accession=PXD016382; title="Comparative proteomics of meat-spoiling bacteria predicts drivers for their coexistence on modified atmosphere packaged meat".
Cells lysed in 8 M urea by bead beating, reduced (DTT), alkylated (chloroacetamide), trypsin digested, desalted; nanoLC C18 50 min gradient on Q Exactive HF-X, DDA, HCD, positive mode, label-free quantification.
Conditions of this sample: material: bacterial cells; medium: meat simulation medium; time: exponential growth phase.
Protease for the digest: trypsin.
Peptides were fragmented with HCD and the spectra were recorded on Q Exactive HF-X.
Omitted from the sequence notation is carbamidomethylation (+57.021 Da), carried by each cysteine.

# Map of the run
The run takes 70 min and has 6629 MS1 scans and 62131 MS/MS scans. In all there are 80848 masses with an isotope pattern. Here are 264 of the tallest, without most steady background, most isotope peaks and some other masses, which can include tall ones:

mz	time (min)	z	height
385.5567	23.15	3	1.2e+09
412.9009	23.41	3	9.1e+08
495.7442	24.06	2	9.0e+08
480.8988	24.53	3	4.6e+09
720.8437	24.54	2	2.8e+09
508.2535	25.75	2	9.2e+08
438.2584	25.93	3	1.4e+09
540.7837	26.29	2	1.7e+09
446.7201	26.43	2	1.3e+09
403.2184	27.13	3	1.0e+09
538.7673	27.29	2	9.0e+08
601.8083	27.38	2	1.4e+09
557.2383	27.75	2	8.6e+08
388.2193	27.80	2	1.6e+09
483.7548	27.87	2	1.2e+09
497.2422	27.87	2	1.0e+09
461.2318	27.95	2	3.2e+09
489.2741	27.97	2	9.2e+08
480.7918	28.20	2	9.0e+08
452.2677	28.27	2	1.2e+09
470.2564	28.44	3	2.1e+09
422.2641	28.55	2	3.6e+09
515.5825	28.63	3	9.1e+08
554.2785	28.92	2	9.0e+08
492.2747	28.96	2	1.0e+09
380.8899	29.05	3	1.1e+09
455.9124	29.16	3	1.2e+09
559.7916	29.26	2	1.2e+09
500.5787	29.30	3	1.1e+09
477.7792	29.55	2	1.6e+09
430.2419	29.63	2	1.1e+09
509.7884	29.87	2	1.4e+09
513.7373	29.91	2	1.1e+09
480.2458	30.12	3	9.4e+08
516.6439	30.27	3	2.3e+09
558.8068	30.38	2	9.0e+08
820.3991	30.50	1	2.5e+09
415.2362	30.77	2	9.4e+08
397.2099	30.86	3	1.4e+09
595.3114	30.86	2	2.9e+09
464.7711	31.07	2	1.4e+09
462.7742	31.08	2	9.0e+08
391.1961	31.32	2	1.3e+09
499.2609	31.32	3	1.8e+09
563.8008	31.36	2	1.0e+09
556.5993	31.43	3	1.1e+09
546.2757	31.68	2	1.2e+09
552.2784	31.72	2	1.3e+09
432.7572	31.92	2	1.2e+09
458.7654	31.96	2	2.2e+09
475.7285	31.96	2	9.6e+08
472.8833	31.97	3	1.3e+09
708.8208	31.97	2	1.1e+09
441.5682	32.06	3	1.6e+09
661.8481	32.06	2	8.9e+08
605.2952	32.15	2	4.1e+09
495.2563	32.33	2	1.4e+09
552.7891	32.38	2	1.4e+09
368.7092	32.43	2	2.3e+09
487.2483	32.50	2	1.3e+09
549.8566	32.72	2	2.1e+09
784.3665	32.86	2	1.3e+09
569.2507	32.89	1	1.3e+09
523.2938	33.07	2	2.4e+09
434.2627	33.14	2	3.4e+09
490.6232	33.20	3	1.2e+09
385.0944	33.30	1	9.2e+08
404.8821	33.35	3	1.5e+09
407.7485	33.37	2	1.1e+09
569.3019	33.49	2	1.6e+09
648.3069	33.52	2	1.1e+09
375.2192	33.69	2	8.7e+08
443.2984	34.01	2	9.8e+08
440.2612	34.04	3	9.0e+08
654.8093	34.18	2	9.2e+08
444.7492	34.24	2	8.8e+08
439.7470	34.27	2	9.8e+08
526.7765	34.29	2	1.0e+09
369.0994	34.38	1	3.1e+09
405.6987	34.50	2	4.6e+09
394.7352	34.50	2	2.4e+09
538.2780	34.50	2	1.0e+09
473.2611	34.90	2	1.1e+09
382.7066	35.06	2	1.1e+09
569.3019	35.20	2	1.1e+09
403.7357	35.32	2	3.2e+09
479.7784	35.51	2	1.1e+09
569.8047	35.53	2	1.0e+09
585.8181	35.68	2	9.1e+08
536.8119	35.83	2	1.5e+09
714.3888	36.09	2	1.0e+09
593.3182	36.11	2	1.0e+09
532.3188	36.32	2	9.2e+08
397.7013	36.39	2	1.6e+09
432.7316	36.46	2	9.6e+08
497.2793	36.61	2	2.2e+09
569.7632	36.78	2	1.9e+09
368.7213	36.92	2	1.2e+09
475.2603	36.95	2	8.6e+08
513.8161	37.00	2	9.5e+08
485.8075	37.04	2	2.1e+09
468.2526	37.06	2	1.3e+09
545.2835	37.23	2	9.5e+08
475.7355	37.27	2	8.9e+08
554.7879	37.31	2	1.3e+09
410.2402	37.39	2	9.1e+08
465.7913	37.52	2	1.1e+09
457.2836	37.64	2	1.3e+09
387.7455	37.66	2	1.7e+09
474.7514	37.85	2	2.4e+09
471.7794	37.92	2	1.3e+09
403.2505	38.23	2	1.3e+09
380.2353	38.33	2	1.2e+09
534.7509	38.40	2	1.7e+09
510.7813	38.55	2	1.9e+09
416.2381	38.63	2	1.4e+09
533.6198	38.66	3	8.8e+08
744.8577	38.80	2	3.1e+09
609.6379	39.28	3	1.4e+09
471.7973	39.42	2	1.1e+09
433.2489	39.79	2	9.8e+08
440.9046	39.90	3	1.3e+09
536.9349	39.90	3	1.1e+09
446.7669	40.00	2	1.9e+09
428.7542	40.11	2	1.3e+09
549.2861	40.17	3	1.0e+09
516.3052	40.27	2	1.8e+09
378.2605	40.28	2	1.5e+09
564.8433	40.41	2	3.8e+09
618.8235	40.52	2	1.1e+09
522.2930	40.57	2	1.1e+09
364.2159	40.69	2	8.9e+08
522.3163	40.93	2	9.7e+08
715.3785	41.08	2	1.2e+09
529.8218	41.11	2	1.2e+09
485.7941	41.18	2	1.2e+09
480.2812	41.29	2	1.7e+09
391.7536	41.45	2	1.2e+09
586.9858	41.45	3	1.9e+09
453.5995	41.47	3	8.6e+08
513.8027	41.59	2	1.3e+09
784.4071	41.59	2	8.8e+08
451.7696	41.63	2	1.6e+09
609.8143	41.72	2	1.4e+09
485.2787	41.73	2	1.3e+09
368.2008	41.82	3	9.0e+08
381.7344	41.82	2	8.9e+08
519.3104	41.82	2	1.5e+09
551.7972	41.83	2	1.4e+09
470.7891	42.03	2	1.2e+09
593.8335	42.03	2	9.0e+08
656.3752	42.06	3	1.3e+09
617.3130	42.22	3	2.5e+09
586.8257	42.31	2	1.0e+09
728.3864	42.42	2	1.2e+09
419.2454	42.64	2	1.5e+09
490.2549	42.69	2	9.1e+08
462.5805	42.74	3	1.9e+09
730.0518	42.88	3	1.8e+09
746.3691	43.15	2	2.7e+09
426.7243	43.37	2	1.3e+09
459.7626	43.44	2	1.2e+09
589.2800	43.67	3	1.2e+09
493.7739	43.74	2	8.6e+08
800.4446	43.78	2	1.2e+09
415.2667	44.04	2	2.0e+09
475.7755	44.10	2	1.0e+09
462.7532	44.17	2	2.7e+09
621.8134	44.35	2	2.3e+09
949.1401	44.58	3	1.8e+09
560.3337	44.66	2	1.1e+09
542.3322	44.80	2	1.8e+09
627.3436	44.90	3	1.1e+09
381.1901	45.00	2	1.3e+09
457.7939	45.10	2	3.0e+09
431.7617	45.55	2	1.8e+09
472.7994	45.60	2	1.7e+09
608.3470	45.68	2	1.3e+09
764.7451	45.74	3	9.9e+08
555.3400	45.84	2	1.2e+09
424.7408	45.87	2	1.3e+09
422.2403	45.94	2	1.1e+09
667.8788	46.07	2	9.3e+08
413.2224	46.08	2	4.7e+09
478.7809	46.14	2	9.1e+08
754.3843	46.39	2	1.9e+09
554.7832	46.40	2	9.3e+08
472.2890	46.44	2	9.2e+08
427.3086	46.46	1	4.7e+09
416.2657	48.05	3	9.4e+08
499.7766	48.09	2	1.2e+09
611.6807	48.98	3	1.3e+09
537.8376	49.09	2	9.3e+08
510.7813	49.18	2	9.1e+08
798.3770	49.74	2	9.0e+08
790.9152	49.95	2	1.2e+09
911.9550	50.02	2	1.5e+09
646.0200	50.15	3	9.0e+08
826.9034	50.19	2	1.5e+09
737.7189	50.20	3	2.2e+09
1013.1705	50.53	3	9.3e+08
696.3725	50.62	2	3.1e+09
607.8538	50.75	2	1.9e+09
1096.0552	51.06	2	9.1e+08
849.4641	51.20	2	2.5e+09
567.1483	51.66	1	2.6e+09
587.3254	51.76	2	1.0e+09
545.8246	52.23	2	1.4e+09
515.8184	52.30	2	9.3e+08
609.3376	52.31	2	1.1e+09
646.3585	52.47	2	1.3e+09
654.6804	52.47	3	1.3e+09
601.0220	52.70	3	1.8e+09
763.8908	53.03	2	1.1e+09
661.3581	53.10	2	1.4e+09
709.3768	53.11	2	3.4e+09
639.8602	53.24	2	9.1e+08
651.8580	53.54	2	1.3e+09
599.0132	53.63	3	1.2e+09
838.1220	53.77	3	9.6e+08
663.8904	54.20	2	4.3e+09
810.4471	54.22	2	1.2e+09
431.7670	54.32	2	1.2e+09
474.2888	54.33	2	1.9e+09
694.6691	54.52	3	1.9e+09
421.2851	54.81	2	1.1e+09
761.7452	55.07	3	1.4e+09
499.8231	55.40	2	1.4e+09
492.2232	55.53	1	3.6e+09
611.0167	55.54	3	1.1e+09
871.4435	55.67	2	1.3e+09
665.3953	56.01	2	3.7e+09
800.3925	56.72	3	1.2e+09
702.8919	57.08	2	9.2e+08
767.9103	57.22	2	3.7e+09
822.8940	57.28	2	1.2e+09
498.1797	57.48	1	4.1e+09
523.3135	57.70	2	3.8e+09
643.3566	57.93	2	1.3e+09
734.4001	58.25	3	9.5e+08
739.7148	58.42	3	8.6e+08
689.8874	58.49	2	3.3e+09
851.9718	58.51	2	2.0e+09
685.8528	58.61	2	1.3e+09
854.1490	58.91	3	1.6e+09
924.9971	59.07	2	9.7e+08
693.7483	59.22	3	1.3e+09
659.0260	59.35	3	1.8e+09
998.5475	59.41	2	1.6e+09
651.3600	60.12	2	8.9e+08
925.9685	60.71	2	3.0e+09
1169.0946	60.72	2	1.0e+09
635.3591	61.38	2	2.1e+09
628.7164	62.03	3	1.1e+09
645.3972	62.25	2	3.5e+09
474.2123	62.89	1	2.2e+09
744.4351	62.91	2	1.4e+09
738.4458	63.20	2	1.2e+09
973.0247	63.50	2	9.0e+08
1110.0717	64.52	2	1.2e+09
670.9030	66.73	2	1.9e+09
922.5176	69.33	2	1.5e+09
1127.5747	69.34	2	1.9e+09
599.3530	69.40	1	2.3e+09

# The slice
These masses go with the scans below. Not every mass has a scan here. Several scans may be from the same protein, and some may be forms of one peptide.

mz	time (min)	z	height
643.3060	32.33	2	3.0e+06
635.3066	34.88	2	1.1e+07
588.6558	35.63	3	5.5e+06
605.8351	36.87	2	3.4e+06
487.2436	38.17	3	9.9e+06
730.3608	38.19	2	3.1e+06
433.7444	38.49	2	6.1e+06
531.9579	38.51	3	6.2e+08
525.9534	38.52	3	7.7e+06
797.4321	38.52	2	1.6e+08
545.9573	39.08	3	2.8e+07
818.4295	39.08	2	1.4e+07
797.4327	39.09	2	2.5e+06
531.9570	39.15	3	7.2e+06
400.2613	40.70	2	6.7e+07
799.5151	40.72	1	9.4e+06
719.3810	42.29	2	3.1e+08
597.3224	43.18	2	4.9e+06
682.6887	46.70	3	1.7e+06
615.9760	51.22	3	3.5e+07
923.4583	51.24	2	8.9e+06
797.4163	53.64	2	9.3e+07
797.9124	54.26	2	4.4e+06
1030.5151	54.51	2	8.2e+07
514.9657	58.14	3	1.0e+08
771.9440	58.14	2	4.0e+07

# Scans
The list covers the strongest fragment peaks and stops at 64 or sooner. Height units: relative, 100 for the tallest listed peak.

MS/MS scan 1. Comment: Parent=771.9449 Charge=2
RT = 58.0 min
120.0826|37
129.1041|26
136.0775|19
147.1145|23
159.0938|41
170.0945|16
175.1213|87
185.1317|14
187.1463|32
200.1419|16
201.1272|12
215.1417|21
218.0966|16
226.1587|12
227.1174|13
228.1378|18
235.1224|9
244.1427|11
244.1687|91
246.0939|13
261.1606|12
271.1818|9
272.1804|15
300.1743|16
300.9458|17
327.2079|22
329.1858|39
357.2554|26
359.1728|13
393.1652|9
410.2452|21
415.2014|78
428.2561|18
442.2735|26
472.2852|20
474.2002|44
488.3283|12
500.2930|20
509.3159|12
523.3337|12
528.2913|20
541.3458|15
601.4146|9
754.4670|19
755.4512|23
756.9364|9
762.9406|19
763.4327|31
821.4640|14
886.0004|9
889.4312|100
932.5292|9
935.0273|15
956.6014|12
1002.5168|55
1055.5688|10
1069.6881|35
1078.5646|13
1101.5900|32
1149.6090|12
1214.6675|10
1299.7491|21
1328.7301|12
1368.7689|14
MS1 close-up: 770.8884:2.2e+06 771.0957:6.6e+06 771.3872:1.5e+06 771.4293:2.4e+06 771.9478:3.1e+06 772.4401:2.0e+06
Annotation: y1 175.1213; y4 488.3283; y5 601.4146; y8 956.6014; y9 1069.6881; y11 1299.7491; b2 244.1427; b3 359.1728; b4 474.2002; b9 1055.5688; b9(2+) 528.2913; b12 1368.7689; y2-NH3 271.1818; b2-NH3 227.1174; parent-H2O(2+) 762.9406; parent-NH3(2+) 763.4327; internal QVIS 428.2561
Best candidate: SRDDLQQVISLLR, 99%
Protein: Nucleotide-binding protein RAK27_17345 (RAK27_17345, A0AAW9KE67)

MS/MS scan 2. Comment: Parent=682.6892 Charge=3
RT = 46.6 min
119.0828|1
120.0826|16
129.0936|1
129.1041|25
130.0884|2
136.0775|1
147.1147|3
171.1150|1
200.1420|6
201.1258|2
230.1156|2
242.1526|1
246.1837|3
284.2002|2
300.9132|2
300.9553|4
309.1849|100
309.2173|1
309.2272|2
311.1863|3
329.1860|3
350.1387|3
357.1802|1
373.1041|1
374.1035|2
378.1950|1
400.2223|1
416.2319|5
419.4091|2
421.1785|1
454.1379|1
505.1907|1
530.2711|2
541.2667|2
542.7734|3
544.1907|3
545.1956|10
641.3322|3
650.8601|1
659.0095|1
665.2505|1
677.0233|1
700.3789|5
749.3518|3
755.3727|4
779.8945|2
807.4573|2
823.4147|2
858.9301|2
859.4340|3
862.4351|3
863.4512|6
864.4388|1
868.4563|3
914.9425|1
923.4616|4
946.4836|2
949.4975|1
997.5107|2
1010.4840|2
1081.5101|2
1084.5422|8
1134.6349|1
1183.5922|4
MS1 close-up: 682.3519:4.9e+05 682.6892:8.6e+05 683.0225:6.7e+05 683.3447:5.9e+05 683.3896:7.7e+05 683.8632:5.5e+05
Annotation: y1 147.1147; y2 246.1837; y5 641.3322; y6 755.3727; y6(2+) 378.1950; y7 868.4563; y8 997.5107; y9 1084.5422; y9(2+) 542.7734; y10 1183.5922; y13(2+) 779.8945; y14(2+) 823.4147; y15(2+) 858.9301; y16(2+) 923.4616; b2 200.1420; b3 329.1860; b4 400.2223; b7 749.3518; b8 862.4351; y1-H2O 129.1041; y1-NH3 130.0884; y16-NH3(2+) 914.9425; internal SFD 350.1387; internal EIN 357.1802; internal ASFD 421.1785; F immonium 120.0826; y15(2+) M+1 859.4340
Best candidate: AKEASFDIVSEINHEEVK selected as M+1, 99%
Protein: Nucleotide-binding protein RAK27_17345 (RAK27_17345, A0AAW9KE67)

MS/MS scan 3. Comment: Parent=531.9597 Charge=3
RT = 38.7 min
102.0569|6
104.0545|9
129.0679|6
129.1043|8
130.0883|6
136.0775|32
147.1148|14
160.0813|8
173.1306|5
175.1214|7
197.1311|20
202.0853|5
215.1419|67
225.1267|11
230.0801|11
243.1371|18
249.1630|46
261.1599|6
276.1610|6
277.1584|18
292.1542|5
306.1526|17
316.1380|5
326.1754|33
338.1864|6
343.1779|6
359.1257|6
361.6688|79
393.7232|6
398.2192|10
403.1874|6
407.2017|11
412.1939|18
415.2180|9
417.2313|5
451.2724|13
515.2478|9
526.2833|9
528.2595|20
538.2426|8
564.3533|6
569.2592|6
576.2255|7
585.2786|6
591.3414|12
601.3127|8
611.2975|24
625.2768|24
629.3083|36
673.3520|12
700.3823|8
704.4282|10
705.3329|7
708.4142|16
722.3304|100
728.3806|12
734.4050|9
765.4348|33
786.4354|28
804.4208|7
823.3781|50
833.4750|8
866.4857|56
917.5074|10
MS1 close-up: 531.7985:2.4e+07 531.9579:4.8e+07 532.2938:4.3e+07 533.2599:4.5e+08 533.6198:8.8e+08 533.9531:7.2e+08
Annotation: y1 175.1214; y2 338.1864; y3 451.2724; y4 564.3533; y6 708.4142; y7 765.4348; y8 866.4857; b3 343.1779; b5 528.2595; b6 629.3083; b7 728.3806; b8(2+) 415.2180; b6-H2O 611.2975; b6-H2O(2+) 306.1526; a6 601.3127; a7 700.3823; parent-NH3(3+) 526.2833; internal GGS 202.0853; Y immonium 136.0775
Best candidate: RADGQTVTGGSILYR, 99%
Protein: Large ribosomal subunit protein bL27 (rpmA, A0AAW9K7Q0)
Another precursor seems to contribute: NDELTETLK, charge 2, m/z 531.78; its peaks: y1 147.1148; b2 230.0801; b3 359.1257; y5 591.3414; y6 704.4282; y7 833.4750

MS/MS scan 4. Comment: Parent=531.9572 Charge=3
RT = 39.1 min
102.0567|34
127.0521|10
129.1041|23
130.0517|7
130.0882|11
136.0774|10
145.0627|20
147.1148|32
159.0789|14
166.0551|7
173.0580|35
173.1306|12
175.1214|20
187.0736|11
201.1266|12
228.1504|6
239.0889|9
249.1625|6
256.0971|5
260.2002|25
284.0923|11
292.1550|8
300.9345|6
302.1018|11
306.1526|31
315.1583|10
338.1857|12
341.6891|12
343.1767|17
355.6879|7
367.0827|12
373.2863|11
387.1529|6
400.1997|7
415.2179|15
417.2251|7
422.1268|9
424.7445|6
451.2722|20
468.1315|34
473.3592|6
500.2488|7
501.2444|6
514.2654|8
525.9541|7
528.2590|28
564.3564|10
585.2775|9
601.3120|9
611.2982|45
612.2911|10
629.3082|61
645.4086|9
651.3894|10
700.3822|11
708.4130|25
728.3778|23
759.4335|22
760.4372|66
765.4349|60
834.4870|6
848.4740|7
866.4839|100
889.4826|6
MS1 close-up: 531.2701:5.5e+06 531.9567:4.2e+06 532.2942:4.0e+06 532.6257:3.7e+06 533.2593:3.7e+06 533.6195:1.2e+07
The same precursor as scan 3 and at about the same time. Recurring here: that scan's b8(2+), y1, y2, y3, y4, y6, y7 and y8.
Annotation: y1 175.1214; y2 338.1857; y3 451.2722; y4 564.3564; y5 651.3894; y6 708.4130; y7 765.4349; y8 866.4839; b2 228.1504; b3 343.1767; b4 400.1997; b5 528.2590; b6 629.3082; b6(2+) 315.1583; b7 728.3778; b8(2+) 415.2179; y8-H2O 848.4740; y8-H2O(2+) 424.7445; b6-H2O 611.2982; b6-H2O(2+) 306.1526; b7-H2O(2+) 355.6879; a6 601.3120; a7 700.3822; parent-H2O(3+) 525.9541; internal GS-H2O 127.0521; internal GS 145.0627; internal TG 159.0789; internal DG 173.0580; internal TV-CO 173.1306; internal AD 187.0736; internal TV 201.1266; Y immonium 136.0774
Best candidate: RADGQTVTGGSILYR, 99%
Protein: Large ribosomal subunit protein bL27 (rpmA, A0AAW9K7Q0)

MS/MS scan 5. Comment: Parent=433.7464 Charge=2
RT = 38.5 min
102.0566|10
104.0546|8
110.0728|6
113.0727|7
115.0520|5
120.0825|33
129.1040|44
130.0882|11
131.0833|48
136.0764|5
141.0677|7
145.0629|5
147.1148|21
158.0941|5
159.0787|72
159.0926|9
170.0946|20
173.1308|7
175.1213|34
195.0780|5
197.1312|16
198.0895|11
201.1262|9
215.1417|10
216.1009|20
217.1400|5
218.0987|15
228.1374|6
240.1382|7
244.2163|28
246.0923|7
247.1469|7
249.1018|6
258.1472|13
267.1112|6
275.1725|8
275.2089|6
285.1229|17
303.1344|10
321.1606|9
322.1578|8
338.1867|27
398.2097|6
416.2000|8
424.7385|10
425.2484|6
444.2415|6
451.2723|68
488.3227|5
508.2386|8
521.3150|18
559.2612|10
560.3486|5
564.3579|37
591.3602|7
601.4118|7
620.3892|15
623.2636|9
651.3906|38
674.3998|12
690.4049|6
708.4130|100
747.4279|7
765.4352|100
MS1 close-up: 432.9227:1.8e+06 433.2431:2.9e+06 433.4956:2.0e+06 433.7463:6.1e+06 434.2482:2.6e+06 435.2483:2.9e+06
Against scan 4, the neutral mass is about 727.37 Da lighter. The peaks in common include scan 4's y1, y2, y3, y4, y5, y6 and y7.
Annotation: y1 175.1213; y2 338.1867; y3 451.2723; y4 564.3579; y5 651.3906; y6 708.4130; y7 765.4352; b2 159.0787; b3 216.1009; b4 303.1344; y1-NH3 158.0941; y2-NH3 321.1606; y6-H2O 690.4049; y7-H2O 747.4279; b2-H2O 141.0677; b3-H2O 198.0895; b4-H2O 285.1229; b5-H2O 398.2097; a2 131.0833; parent-H2O(2+) 424.7385; internal GG 115.0520; internal GS 145.0629; internal SI-CO 173.1308; internal SI 201.1262; internal GSI-H2O 240.1382; internal GSI 258.1472; Y immonium 136.0764
Best candidate: TGGSILYR, 99%
Protein: Large ribosomal subunit protein bL27 (rpmA, A0AAW9K7Q0)

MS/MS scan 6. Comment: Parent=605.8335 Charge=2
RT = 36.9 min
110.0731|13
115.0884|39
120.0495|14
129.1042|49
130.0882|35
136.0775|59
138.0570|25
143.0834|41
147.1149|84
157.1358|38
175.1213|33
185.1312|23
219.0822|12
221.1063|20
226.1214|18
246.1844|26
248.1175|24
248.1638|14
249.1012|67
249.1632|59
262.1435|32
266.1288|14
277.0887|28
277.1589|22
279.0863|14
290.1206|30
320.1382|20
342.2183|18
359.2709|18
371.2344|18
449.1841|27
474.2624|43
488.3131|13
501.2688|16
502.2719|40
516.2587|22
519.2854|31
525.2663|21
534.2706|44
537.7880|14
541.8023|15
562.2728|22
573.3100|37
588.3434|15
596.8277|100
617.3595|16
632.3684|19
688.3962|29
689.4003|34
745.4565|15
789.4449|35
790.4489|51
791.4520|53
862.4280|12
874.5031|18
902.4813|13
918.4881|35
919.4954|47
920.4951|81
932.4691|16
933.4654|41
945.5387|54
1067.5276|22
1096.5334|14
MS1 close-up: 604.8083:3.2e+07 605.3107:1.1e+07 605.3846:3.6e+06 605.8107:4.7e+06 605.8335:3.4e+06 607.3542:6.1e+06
Annotation: y1 147.1149; y2 262.1435; y5 519.2854; y6 632.3684; y7 745.4565; y8 874.5031; y9 945.5387; y10(2+) 541.8023; b2 266.1288; y1-H2O 129.1042; y1-NH3 130.0882; y5-H2O 501.2688; b2-H2O 248.1175; b2-NH3 249.1012; b3-NH3 320.1382; b4-NH3 449.1841; b5-NH3 562.2728; parent-H2O(2+) 596.8277; internal LISG 371.2344; H immonium 110.0731
Best candidate: QHAELISGIDK, 99%
Protein: Nucleotide-binding protein RAK27_17345 (RAK27_17345, A0AAW9KE67)
Another precursor seems to contribute: AAM[Oxidation]ETAEELVK, charge 2, m/z 604.31; its peaks: b2 143.0834; y2 246.1844; b3 290.1206; y3 359.2709; y4 488.3131; y5 617.3595; y6 688.3962; y7 789.4449; y8 918.4881

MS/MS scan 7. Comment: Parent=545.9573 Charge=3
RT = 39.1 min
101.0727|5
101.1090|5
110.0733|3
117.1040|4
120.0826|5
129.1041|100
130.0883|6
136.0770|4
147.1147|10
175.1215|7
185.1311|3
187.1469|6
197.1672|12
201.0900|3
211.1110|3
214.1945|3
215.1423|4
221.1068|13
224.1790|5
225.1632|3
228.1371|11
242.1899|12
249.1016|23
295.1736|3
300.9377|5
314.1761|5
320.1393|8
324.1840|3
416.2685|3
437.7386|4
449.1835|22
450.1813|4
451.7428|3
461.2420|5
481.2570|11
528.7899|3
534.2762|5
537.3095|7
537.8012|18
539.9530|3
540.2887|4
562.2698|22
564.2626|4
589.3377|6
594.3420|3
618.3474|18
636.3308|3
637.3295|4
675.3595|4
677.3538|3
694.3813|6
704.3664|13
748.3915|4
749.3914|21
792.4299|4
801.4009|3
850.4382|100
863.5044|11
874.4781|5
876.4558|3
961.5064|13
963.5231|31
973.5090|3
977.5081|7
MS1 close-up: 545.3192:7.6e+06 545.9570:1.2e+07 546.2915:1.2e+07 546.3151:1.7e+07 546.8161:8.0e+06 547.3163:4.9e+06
Annotation: y1 147.1147; y4 461.2420; y5 589.3377; y5(2+) 295.1736; y6 704.3664; y8 874.4781; y8(2+) 437.7386; y9 961.5064; y9(2+) 481.2570; y10(2+) 537.8012; y11(2+) 594.3420; y13(2+) 694.3813; b2 249.1016; b3 320.1393; b4 449.1835; b5 562.2698; b6 675.3595; y1-H2O 129.1041; y1-NH3 130.0883; y10-H2O(2+) 528.7899; b8-H2O 801.4009; a2 221.1068; a5 534.2762; parent-H2O(3+) 539.9530; internal AEL 314.1761; Q immonium 101.0727; K immonium 101.1090; H immonium 110.0733; parent-H2O(3+) M+1 540.2887
Best candidate: [Gln->pyro-Glu]-QHAELISGIDKENAK, 99%
Protein: Nucleotide-binding protein RAK27_17345 (RAK27_17345, A0AAW9KE67)
Another precursor seems to contribute: KITMAMIQR, charge 2, m/z 546.32; its peaks: y1 175.1215; b2 242.1899; y3 416.2685; y5 618.3474; y6 749.3914; y7 850.4382; y8 963.5231

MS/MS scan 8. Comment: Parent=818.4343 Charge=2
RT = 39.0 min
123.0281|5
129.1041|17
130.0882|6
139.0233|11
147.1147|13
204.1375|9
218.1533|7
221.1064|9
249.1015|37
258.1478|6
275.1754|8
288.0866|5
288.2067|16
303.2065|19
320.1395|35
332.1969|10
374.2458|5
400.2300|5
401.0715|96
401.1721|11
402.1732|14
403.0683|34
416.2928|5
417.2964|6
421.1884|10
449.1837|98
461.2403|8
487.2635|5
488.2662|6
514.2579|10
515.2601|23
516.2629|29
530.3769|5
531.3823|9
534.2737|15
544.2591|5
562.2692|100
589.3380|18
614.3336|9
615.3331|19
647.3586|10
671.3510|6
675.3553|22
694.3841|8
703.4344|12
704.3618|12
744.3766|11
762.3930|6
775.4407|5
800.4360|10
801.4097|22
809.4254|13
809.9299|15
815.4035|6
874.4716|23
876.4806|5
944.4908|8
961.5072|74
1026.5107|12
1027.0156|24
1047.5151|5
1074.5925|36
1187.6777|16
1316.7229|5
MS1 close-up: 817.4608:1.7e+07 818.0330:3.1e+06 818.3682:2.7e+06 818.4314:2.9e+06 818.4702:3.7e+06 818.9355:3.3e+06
Same neutral mass as scan 7, in a different charge state and at about the same time. Recurring here: that scan's b6, y1, y4, y5, y6, y8, y9 and y13(2+).
Annotation: y1 147.1147; y2 218.1533; y3 332.1969; y4 461.2403; y5 589.3380; y6 704.3618; y8 874.4716; y9 961.5072; y10 1074.5925; y11 1187.6777; y12 1316.7229; y13(2+) 694.3841; b2 249.1015; b3 320.1395; b4 449.1837; b5 562.2692; b6 675.3553; b7 762.3930; b10 1047.5151; y1-H2O 129.1041; y1-NH3 130.0882; b5-H2O 544.2591; b7-H2O 744.3766; b10-H2O(2+) 515.2601; a2 221.1064; a4 421.1884; a5 534.2737; a6 647.3586; parent-H2O(2+) 809.4254; internal KE 258.1478; parent-H2O(2+) M+1 809.9299
Best candidate: [Gln->pyro-Glu]-QHAELISGIDKENAK, 99%
Protein: Nucleotide-binding protein RAK27_17345 (RAK27_17345, A0AAW9KE67)

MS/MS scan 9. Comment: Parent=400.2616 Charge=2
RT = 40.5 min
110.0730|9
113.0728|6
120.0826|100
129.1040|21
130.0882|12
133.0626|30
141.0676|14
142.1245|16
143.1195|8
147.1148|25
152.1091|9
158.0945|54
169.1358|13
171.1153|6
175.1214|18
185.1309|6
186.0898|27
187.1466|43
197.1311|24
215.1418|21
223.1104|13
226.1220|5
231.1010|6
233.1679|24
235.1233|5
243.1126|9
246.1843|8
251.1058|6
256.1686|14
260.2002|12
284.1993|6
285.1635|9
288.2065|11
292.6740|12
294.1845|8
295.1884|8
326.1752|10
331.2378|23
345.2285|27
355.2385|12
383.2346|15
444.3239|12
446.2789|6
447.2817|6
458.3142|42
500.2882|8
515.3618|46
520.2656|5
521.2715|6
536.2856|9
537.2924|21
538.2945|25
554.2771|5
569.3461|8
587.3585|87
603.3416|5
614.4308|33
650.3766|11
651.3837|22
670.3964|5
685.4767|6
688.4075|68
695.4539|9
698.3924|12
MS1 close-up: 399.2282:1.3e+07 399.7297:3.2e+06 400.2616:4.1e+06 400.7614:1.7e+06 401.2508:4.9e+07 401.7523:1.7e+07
Annotation: y1 147.1148; y2 260.2002; y3 331.2378; y4 444.3239; y5 515.3618; y6 614.4308; b2 186.0898; y1-H2O 129.1040; y1-NH3 130.0882; a2 158.0945; internal AIA 256.1686; internal VAI 284.1993; internal AVAI 355.2385
Best candidate: NAVAIALK, 99%
Protein: Nucleotide-binding protein RAK27_17345 (RAK27_17345, A0AAW9KE67)

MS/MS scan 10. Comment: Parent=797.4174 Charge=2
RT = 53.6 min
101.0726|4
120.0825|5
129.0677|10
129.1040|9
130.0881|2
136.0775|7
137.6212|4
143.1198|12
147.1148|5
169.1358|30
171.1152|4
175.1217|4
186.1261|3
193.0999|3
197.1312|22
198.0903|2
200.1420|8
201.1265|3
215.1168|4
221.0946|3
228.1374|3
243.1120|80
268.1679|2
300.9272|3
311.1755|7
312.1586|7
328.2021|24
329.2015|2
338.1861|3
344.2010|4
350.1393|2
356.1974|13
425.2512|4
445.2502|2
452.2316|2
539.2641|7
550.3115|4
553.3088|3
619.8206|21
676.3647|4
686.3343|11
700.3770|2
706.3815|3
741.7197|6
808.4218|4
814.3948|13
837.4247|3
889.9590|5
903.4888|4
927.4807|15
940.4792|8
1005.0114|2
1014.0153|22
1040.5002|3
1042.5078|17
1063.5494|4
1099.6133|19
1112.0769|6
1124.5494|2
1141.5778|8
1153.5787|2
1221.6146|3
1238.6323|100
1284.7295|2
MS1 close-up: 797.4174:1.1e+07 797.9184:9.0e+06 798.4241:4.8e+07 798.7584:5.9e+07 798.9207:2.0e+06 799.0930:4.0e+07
Annotation: y1 175.1217; y2 338.1861; y3 452.2316; y4 539.2641; y5 686.3343; y6 814.3948; y7 927.4807; y8 1042.5078; y9 1141.5778; y10 1238.6323; y10(2+) 619.8206; y11(2+) 676.3647; b2 129.0677; b3 243.1120; b4 356.1974; y9-NH3 1124.5494; y10-NH3 1221.6146; a2 101.0726; a3 215.1168; a4 328.2021; internal PV-CO 169.1358; internal PV 197.1312; internal NL-CO 200.1420; internal NL 228.1374; internal PVD 312.1586; internal PVDLQ 553.3088; internal PVDLQF 700.3770; F immonium 120.0825; Y immonium 136.0775
Best candidate: GANLPVDLQFSNYR, 99%
Protein: Nucleotide-binding protein RAK27_17345 (RAK27_17345, A0AAW9KE67)

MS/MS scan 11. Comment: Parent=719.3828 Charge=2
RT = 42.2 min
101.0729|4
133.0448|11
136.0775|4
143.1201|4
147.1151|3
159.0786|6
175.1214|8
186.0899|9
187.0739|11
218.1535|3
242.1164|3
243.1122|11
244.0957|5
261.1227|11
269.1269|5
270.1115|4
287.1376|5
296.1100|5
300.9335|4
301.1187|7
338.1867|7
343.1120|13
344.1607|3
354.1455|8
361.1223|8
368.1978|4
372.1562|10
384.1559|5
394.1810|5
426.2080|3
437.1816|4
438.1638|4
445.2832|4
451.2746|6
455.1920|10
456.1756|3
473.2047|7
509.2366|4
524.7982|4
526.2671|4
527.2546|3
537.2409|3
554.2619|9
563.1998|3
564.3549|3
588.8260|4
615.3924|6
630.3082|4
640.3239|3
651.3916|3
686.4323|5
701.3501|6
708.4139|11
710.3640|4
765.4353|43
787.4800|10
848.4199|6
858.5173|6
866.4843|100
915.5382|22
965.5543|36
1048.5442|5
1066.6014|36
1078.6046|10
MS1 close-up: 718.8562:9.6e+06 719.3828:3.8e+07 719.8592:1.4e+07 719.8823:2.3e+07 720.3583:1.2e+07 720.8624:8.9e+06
Compared with scan 4, this peptide measures about 156.10 Da lighter. Recurring here: that scan's y1, y2, y3, y4, y5, y6, y7 and y8. Shifted by that mass: that scan's b3 to 187.0739 (b2 here), b4 to 244.0957 (b3 here), b5 to 372.1562 (b4 here), b6 to 473.2047 (b5 here).
Annotation: y1 175.1214; y2 338.1867; y3 451.2746; y4 564.3549; y5 651.3916; y6 708.4139; y7 765.4353; y8 866.4843; y9 965.5543; y10 1066.6014; b2 187.0739; b3 244.0957; b4 372.1562; b5 473.2047; y10-H2O(2+) 524.7982; y11-H2O(2+) 588.8260; b4-H2O 354.1455; b5-H2O 455.1920; b5-NH3 456.1756; b6-H2O 554.2619; a2 159.0786; a4 344.1607; internal GQ 186.0899; internal GQT-H2O 269.1269; internal GQT 287.1376; internal DGQ 301.1187; Q immonium 101.0729; Y immonium 136.0775
Best candidate: ADGQTVTGGSILYR, 99%
Protein: Large ribosomal subunit protein bL27 (rpmA, A0AAW9K7Q0)
Another precursor seems to contribute: EACYGATAGINLAK, charge 2, m/z 719.86; its peaks: y1 147.1151; y2 218.1535; b3 361.1223; y4 445.2832; y6 615.3924; y7 686.4323; y8 787.4800; y9 858.5173; y10 915.5382; y11 1078.6046

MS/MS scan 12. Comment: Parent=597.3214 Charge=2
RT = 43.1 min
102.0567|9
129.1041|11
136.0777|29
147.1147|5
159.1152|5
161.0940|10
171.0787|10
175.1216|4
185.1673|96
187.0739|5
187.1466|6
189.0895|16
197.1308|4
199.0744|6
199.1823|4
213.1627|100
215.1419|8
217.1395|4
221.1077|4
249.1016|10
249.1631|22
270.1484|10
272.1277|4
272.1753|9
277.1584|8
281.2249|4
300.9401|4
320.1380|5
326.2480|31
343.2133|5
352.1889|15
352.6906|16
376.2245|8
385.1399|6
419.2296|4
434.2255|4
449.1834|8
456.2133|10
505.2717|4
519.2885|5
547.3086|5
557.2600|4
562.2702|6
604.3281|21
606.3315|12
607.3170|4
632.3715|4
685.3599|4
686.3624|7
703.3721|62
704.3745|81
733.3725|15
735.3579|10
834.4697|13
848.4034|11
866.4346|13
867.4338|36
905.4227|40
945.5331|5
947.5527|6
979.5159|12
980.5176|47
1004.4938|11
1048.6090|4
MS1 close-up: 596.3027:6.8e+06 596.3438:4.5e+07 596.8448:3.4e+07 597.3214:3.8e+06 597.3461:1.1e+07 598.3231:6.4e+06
Against scan 6, the neutral mass is about 17.02 Da lighter. Shared peaks include scan 6's y1, y5, y6 and y9. Shifted by that mass: scan 6's b2 to 249.1016.
Annotation: y1 147.1147; y5 519.2885; y6 632.3715; y9 945.5331; b2 249.1016; b3 320.1380; b4 449.1834; b5 562.2702; y1-H2O 129.1041; a2 221.1077; E immonium 102.0567
Best candidate: [Gln->pyro-Glu]-QHAELISGIDK, 90%
Protein: Nucleotide-binding protein RAK27_17345 (RAK27_17345, A0AAW9KE67)
Another precursor seems to contribute: LVLYPTEQTK, charge 2, m/z 596.34; its peaks: b2 213.1627; b3 326.2480; y3 376.2245; y4 505.2717; y6 703.3721; y7 866.4346; y8 979.5159

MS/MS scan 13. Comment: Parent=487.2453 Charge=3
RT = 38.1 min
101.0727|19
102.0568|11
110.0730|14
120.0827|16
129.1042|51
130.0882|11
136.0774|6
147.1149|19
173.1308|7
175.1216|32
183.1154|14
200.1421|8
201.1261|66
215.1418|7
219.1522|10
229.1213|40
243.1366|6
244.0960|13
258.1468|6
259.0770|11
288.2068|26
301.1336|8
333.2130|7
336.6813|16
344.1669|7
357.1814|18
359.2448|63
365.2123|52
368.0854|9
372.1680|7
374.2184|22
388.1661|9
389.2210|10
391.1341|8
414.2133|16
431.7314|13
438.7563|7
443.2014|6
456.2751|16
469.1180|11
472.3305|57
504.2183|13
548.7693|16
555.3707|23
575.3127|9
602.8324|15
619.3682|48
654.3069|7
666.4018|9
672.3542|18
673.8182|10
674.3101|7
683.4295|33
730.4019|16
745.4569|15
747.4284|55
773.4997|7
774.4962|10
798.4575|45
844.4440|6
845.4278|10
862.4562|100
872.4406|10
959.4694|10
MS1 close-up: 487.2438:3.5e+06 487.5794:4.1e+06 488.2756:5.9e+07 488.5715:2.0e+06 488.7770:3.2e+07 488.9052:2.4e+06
Annotation: y1 147.1149; y3 389.2210; y5 672.3542; y5(2+) 336.6813; y8 959.4694; y9(2+) 548.7693; y11(2+) 673.8182; b2 201.1261; b6(2+) 344.1669; y1-H2O 129.1042; y1-NH3 130.0882; y2-NH3 258.1468; b2-H2O 183.1154; a2 173.1308; Q immonium 101.0727; E immonium 102.0568; H immonium 110.0730; Y immonium 136.0774
Best candidate: LSYHGETPWNQK, 99%
Protein: Ribosomal protein S18-alanine N-acetyltransferase (rimI, A0AAW9K952)

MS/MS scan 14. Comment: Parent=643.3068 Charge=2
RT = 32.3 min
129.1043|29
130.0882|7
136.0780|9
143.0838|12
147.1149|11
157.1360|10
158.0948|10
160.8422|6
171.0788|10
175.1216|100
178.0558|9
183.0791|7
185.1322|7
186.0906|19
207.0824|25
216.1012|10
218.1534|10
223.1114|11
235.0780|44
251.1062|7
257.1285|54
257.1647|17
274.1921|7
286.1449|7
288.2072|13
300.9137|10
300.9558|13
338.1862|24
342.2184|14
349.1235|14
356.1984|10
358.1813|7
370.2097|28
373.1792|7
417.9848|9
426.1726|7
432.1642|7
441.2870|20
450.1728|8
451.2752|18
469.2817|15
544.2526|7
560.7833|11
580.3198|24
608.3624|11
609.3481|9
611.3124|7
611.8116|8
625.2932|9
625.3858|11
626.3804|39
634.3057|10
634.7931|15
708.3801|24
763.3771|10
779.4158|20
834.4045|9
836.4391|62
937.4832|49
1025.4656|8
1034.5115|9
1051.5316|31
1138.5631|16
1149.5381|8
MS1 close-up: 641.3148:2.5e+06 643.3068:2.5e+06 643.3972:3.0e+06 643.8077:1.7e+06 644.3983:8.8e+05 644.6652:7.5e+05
Annotation: y1 175.1216; y2 338.1862; y3 451.2752; y4 580.3198; y5 708.3801; y6 779.4158; y7 836.4391; y8 937.4832; y9 1051.5316; y10 1138.5631; b2 235.0780; b3 349.1235; b4 450.1728; y1-NH3 158.0948; y9-NH3 1034.5115; y10-H2O(2+) 560.7833; b2-CH4SO 171.0788; b4-H2O 432.1642; a2 207.0824; parent-H2O(2+) 634.3057; parent-NH3(2+) 634.7931; internal NT 216.1012; internal GAQ 257.1285; Y immonium 136.0780
Best candidate: M[Oxidation]SNTGAQELYR, 99%
Protein: Ribosomal protein S18-alanine N-acetyltransferase (rimI, A0AAW9K952)

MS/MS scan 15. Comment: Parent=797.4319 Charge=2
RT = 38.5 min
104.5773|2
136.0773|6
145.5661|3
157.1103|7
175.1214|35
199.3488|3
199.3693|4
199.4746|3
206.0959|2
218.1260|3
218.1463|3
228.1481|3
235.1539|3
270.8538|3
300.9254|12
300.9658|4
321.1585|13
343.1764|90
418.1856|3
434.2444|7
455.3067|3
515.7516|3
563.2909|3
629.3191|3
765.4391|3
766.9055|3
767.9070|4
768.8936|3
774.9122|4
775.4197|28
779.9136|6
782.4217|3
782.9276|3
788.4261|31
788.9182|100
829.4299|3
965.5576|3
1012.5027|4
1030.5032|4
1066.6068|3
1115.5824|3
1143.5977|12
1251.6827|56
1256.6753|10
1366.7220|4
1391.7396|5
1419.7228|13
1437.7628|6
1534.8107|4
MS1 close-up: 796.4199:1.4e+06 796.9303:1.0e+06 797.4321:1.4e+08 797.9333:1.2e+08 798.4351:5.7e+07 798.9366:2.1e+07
Same neutral mass as scan 4, in a different charge state. The peaks in common include scan 4's b2, b3, b6, y1 and y7.
Annotation: y1 175.1214; y7 765.4391; y9 965.5576; y10 1066.6068; y12 1251.6827; y13 1366.7220; y14 1437.7628; b2 228.1481; b3 343.1764; b6 629.3191; b8 829.4299; b11 1030.5032; b11(2+) 515.7516; b12 1143.5977; b13 1256.6753; b14 1419.7228; y1-H2O 157.1103; y2-NH3 321.1585; y3-NH3 434.2444; b11-H2O 1012.5027; b12-H2O(2+) 563.2909; a14 1391.7396; parent-H2O(2+) 788.4261; parent-NH3(2+) 788.9182; Y immonium 136.0773
Best candidate: RADGQTVTGGSILYR, 99%
Protein: Large ribosomal subunit protein bL27 (rpmA, A0AAW9K7Q0)

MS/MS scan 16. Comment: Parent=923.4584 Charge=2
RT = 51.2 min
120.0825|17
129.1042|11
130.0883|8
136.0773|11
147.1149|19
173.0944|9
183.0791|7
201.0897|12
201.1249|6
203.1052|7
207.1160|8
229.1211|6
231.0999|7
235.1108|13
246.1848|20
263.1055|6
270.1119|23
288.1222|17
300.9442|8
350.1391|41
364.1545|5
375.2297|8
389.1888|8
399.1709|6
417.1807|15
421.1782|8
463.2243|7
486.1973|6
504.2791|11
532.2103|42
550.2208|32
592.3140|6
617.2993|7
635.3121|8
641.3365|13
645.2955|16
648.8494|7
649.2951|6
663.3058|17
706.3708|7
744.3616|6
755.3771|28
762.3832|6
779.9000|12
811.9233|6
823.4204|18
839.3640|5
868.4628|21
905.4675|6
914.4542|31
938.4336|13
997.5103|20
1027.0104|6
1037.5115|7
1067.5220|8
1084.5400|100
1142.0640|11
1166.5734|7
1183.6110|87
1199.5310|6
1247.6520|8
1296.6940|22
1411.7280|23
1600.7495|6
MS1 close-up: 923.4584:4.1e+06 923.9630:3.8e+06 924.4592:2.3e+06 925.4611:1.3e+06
Annotation: y1 147.1149; y2 246.1848; y3 375.2297; y4 504.2791; y5 641.3365; y6 755.3771; y7 868.4628; y8 997.5103; y9 1084.5400; y10 1183.6110; y10(2+) 592.3140; y11 1296.6940; y11(2+) 648.8494; y12 1411.7280; y12(2+) 706.3708; y13(2+) 779.9000; y14(2+) 823.4204; b2 201.0897; b3 288.1222; b5 550.2208; b6 663.3058; b7 762.3832; b14 1600.7495; y1-H2O 129.1042; y1-NH3 130.0883; y9-NH3 1067.5220; y10-NH3 1166.5734; b2-H2O 183.0791; b3-H2O 270.1119; b4-H2O 417.1807; b5-H2O 532.2103; b6-H2O 645.2955; b7-H2O 744.3616; a2 173.0944; a6 635.3121; parent-H2O(2+) 914.4542; internal DI-CO 201.1249; internal SF-CO 207.1160; internal DI 229.1211; internal SF 235.1108; internal FD 263.1055; internal SFD 350.1391; internal ASFD 421.1782; internal SFDI 463.2243; F immonium 120.0825
Best candidate: EASFDIVSEINHEEVK, 99%
Protein: Nucleotide-binding protein RAK27_17345 (RAK27_17345, A0AAW9KE67)

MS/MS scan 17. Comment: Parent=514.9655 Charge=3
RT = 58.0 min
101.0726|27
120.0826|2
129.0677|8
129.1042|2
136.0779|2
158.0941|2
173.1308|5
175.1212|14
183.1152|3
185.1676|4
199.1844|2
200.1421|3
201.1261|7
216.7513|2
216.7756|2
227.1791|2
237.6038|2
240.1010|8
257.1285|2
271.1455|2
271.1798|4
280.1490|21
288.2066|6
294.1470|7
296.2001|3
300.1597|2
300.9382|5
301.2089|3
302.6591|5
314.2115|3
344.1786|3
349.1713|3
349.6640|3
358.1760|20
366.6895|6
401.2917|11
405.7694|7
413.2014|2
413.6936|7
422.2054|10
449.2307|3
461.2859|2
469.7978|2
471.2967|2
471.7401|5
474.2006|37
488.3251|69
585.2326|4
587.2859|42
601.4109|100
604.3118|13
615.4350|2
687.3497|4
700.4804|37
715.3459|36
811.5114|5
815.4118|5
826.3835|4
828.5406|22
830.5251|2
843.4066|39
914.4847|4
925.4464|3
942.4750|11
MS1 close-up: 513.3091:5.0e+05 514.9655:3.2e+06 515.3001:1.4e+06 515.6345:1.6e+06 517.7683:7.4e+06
Same neutral mass as scan 1, in a different charge state and at about the same time. Recurring here: scan 1's b4, y1, y4 and y5.
Annotation: y1 175.1212; y2 288.2066; y3 401.2917; y4 488.3251; y5 601.4109; y5(2+) 301.2089; y6 700.4804; y7 828.5406; b4 474.2006; b4(2+) 237.6038; b5 587.2859; b5(2+) 294.1470; b6 715.3459; b6(2+) 358.1760; b7 843.4066; b7(2+) 422.2054; b8 942.4750; b8(2+) 471.7401; y1-NH3 158.0941; y2-NH3 271.1798; y4-NH3 471.2967; y7-NH3 811.5114; y7-H2O(2+) 405.7694; y8-H2O(2+) 469.7978; b6-H2O(2+) 349.1713; b6-NH3(2+) 349.6640; b7-NH3 826.3835; b7-H2O(2+) 413.2014; b7-NH3(2+) 413.6936; b8-NH3 925.4464; a6 687.3497; a7 815.4118; a8 914.4847; internal IS-CO 173.1308; internal IS-H2O 183.1152; internal LL-CO 199.1844; internal IS 201.1261; internal LL 227.1791; internal QQ 257.1285; internal ISL-H2O 296.2001; internal ISL 314.2115; Q immonium 101.0726
Best candidate: SRDDLQQVISLLR, 99%
Protein: Nucleotide-binding protein RAK27_17345 (RAK27_17345, A0AAW9KE67)

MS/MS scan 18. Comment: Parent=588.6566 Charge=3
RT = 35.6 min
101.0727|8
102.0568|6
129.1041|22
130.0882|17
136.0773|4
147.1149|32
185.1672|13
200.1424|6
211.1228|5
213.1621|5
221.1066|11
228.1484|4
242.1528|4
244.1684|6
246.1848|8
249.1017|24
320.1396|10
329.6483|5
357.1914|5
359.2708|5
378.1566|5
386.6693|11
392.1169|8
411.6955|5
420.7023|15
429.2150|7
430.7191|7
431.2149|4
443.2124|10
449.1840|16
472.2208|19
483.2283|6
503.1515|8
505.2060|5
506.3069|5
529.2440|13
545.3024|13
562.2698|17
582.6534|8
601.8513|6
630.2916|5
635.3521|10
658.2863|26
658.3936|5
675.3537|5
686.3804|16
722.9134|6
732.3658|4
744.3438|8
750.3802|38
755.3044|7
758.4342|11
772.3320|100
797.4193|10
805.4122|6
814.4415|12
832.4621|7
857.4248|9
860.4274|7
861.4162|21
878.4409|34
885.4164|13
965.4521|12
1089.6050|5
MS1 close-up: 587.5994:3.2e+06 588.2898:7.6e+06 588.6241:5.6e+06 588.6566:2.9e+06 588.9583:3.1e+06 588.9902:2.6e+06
Relative to scan 8, the neutral mass is about 128.09 Da heavier. The peaks in common include that scan's b2, b3, b4, b5, b6 and y1. Moved by the same mass, divided by the ion's charge: that scan's y6 to 832.4621 (y7 here), y9 to 1089.6050 (y10 here), y13(2+) to 758.4342 (y14(2+) here).
Annotation: y1 147.1149; y7 832.4621; y10 1089.6050; y10(2+) 545.3024; y11(2+) 601.8513; y12(2+) 658.3936; y13(2+) 722.9134; y14(2+) 758.4342; b2 249.1017; b3 320.1396; b4 449.1840; b5 562.2698; b6 675.3537; y1-H2O 129.1041; y1-NH3 130.0882; a2 221.1066; parent-H2O(3+) 582.6534; Q immonium 101.0727; E immonium 102.0568
Best candidate: [Gln->pyro-Glu]-QHAELISGIDKENAKK, 90%
Protein: Nucleotide-binding protein RAK27_17345 (RAK27_17345, A0AAW9KE67)

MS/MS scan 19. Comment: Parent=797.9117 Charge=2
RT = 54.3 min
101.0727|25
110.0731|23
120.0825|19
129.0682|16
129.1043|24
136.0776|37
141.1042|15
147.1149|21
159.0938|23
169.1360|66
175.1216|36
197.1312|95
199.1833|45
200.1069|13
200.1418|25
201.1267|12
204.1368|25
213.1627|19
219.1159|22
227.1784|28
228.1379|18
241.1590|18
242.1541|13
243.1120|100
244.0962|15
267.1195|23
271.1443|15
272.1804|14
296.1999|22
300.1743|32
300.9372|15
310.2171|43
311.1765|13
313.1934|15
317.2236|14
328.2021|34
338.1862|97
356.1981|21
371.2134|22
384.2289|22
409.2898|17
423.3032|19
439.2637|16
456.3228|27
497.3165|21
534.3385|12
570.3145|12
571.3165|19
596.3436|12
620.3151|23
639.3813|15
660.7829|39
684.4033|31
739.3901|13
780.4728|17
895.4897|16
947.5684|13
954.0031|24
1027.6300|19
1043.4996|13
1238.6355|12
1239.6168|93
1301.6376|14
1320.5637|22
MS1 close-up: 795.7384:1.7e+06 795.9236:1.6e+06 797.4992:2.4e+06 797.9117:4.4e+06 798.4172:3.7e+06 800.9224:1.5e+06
Annotation: y1 175.1216; y2 338.1862; y8 1043.4996; y10 1239.6168; y10(2+) 620.3151; b2 129.0682; b3 243.1120; b4 356.1981; a2 101.0727; a4 328.2021; internal LPV 310.2171; F immonium 120.0825; Y immonium 136.0776
Best candidate: GANLPVDLQFSN[Deamidated]YR, 50%
Protein: Nucleotide-binding protein RAK27_17345 (RAK27_17345, A0AAW9KE67), if the peptide is right

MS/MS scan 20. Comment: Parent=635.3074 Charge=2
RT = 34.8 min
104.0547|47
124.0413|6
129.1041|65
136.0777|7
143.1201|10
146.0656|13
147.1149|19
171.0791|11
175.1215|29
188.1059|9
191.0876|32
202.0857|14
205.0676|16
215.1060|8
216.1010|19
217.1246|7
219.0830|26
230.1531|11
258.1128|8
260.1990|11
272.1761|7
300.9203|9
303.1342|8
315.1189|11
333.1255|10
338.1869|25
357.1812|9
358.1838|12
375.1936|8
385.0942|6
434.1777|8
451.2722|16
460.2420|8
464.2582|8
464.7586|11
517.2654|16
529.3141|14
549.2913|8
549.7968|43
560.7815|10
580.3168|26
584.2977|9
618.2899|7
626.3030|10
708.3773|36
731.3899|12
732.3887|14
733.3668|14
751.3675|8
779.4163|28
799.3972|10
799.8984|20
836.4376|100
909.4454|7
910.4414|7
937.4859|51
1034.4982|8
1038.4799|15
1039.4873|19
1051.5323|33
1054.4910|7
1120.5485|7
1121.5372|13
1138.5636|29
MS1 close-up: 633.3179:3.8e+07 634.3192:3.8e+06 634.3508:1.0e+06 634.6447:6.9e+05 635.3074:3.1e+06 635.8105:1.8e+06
Against scan 14, this peptide measures about 16.00 Da lighter. Shared peaks include scan 14's y3, y4, y5, y6, y7, y8, y9 and y10. Shifted by that mass: scan 14's b2 to 219.0830, b3 to 333.1255, b4 to 434.1777.
Annotation: y1 175.1215; y2 338.1869; y3 451.2722; y4 580.3168; y5 708.3773; y6 779.4163; y7 836.4376; y8 937.4859; y9 1051.5323; y10 1138.5636; b2 219.0830; b3 333.1255; b4 434.1777; y8-H2O(2+) 460.2420; y9-NH3 1034.4982; y9-H2O(2+) 517.2654; y10-H2O 1120.5485; y10-NH3 1121.5372; y10-H2O(2+) 560.7815; b3-H2O 315.1189; a2 191.0876; parent-H2O(2+) 626.3030; internal NT-CO 188.1059; internal SN 202.0857; internal NT 216.1010; internal QE 258.1128; internal SNT 303.1342; M immonium 104.0547; Y immonium 136.0777
Best candidate: MSNTGAQELYR, 99%
Protein: Ribosomal protein S18-alanine N-acetyltransferase (rimI, A0AAW9K952)

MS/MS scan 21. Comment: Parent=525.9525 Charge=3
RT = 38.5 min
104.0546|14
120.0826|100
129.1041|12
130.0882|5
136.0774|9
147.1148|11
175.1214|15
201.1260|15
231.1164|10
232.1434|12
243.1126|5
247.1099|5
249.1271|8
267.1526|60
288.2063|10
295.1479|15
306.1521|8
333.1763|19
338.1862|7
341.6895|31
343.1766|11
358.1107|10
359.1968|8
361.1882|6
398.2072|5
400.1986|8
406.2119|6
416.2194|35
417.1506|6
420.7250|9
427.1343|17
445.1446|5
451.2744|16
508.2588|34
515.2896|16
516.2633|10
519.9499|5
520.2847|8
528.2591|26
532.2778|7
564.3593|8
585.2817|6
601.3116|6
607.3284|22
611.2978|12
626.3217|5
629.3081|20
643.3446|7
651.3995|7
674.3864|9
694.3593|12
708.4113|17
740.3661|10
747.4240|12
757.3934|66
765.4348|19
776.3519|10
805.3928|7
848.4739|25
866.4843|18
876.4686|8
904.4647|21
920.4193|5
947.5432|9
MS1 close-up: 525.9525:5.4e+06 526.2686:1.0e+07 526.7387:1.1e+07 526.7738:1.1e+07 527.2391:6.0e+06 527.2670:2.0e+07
Relative to scan 15, this peptide measures about 18.01 Da lighter. The peaks in common include scan 15's b3, b6, y1 and y7. Shifted by that mass: that scan's y9 to 947.5432.
Annotation: y1 175.1214; y2 338.1862; y3 451.2744; y4 564.3593; y6 708.4113; y7 765.4348; y8 848.4739; y9 947.5432; b3 343.1766; b4 400.1986; b5 528.2591; b6 629.3081; b8(2+) 406.2119; y7-H2O 747.4240; b6-H2O 611.2978; b6-H2O(2+) 306.1521; a6 601.3116; parent-H2O(3+) 519.9499; Y immonium 136.0774; parent-H2O(3+) M+1 520.2847
Best candidate: RADGQTVT[Dehydrated]GGSILYR, 75%; or RADGQT[Dehydrated]VTGGSILYR, 10%
Protein: Large ribosomal subunit protein bL27 (rpmA, A0AAW9K7Q0)

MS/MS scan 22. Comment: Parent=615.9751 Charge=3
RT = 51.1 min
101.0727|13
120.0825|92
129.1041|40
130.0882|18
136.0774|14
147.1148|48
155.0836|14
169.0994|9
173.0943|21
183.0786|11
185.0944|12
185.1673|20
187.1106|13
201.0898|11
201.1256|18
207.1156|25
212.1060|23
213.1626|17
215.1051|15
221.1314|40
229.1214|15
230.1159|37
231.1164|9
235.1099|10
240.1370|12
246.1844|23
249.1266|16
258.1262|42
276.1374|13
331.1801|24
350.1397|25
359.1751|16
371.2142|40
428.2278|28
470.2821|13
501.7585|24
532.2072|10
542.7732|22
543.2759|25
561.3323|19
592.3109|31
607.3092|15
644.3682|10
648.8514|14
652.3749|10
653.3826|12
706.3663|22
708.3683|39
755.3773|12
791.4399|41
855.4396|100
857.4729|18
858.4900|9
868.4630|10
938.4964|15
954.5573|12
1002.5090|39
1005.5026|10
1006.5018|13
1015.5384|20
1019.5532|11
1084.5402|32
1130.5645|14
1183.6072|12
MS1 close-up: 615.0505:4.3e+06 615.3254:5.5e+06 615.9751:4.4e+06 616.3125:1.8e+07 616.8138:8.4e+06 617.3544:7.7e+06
The same neutral mass as scan 16, in a different charge state and at about the same time. The peaks in common include scan 16's y2, y6, y7, y9, y10, y10(2+), y11(2+) and y12(2+).
Annotation: y1 147.1148; y2 246.1844; y6 755.3773; y7 868.4630; y9 1084.5402; y9(2+) 542.7732; y10 1183.6072; y10(2+) 592.3109; y11(2+) 648.8514; y12(2+) 706.3663; b2 201.0898; y1-H2O 129.1041; y1-NH3 130.0882; b2-H2O 183.0786; b5-H2O 532.2072; a2 173.0943; internal SFD 350.1397; F immonium 120.0825; y9(2+) M+1 543.2759
Best candidate: EASFDIVSEINHEEVK, 99%
Protein: Nucleotide-binding protein RAK27_17345 (RAK27_17345, A0AAW9KE67)
Another precursor seems to contribute: GATFFM[Oxidation]SDLVK, charge 2, m/z 616.31; its peaks: b3 230.1159; y5 561.3323; y6 708.3683; y7 855.4396; y8 1002.5090

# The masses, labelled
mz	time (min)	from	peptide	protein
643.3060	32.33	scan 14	M[Oxidation]SNTGAQELYR	rimI
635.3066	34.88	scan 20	MSNTGAQELYR	rimI
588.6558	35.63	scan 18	[Gln->pyro-Glu]-QHAELISGIDKENAKK	Nucleotide-binding protein RAK27_17345 (A0AAW9KE67)
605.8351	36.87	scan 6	QHAELISGIDK	Nucleotide-binding protein RAK27_17345 (A0AAW9KE67)
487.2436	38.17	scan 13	LSYHGETPWNQK	rimI
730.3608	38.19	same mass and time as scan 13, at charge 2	LSYHGETPWNQK	rimI
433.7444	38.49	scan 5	TGGSILYR	rpmA
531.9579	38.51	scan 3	RADGQTVTGGSILYR	rpmA
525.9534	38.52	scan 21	RADGQTVT[Dehydrated]GGSILYR (site uncertain)	rpmA
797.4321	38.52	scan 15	RADGQTVTGGSILYR	rpmA
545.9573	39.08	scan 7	[Gln->pyro-Glu]-QHAELISGIDKENAK	Nucleotide-binding protein RAK27_17345 (A0AAW9KE67)
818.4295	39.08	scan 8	[Gln->pyro-Glu]-QHAELISGIDKENAK	Nucleotide-binding protein RAK27_17345 (A0AAW9KE67)
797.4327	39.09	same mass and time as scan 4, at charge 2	RADGQTVTGGSILYR	rpmA
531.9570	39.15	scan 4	RADGQTVTGGSILYR	rpmA
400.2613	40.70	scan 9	NAVAIALK	Nucleotide-binding protein RAK27_17345 (A0AAW9KE67)
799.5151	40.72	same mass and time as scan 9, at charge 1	NAVAIALK	Nucleotide-binding protein RAK27_17345 (A0AAW9KE67)
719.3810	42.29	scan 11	ADGQTVTGGSILYR	rpmA
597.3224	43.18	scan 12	[Gln->pyro-Glu]-QHAELISGIDK	Nucleotide-binding protein RAK27_17345 (A0AAW9KE67)
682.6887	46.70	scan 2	AKEASFDIVSEINHEEVK selected as M+1	Nucleotide-binding protein RAK27_17345 (A0AAW9KE67)
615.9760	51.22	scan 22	EASFDIVSEINHEEVK	Nucleotide-binding protein RAK27_17345 (A0AAW9KE67)
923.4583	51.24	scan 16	EASFDIVSEINHEEVK	Nucleotide-binding protein RAK27_17345 (A0AAW9KE67)
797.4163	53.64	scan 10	GANLPVDLQFSNYR	Nucleotide-binding protein RAK27_17345 (A0AAW9KE67)
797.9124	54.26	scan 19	GANLPVDLQFSN[Deamidated]YR (only a guess)	Nucleotide-binding protein RAK27_17345 (A0AAW9KE67), if the peptide is right
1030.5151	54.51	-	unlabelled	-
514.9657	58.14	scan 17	SRDDLQQVISLLR	Nucleotide-binding protein RAK27_17345 (A0AAW9KE67)
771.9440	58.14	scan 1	SRDDLQQVISLLR	Nucleotide-binding protein RAK27_17345 (A0AAW9KE67)

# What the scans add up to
- Scans 1, 2, 6, 7, 8, 9, 10, 12, 16, 17, 18 and 22: 8 peptides of Nucleotide-binding protein RAK27_17345 (RAK27_17345, A0AAW9KE67). These scans cover residues 2-27, 95-110 and 137-163 of its 163 residues. Scan 19 may belong here too.
- Scans 3, 4, 5, 11, 15 and 21: 3 peptides of Large ribosomal subunit protein bL27 (rpmA, A0AAW9K7Q0). These scans cover residues 33-47 of its 95 residues.
- Scans 13, 14 and 20: 2 peptides of Ribosomal protein S18-alanine N-acetyltransferase (rimI, A0AAW9K952). These scans cover residues 66-77 and 155-165 of its 201 residues.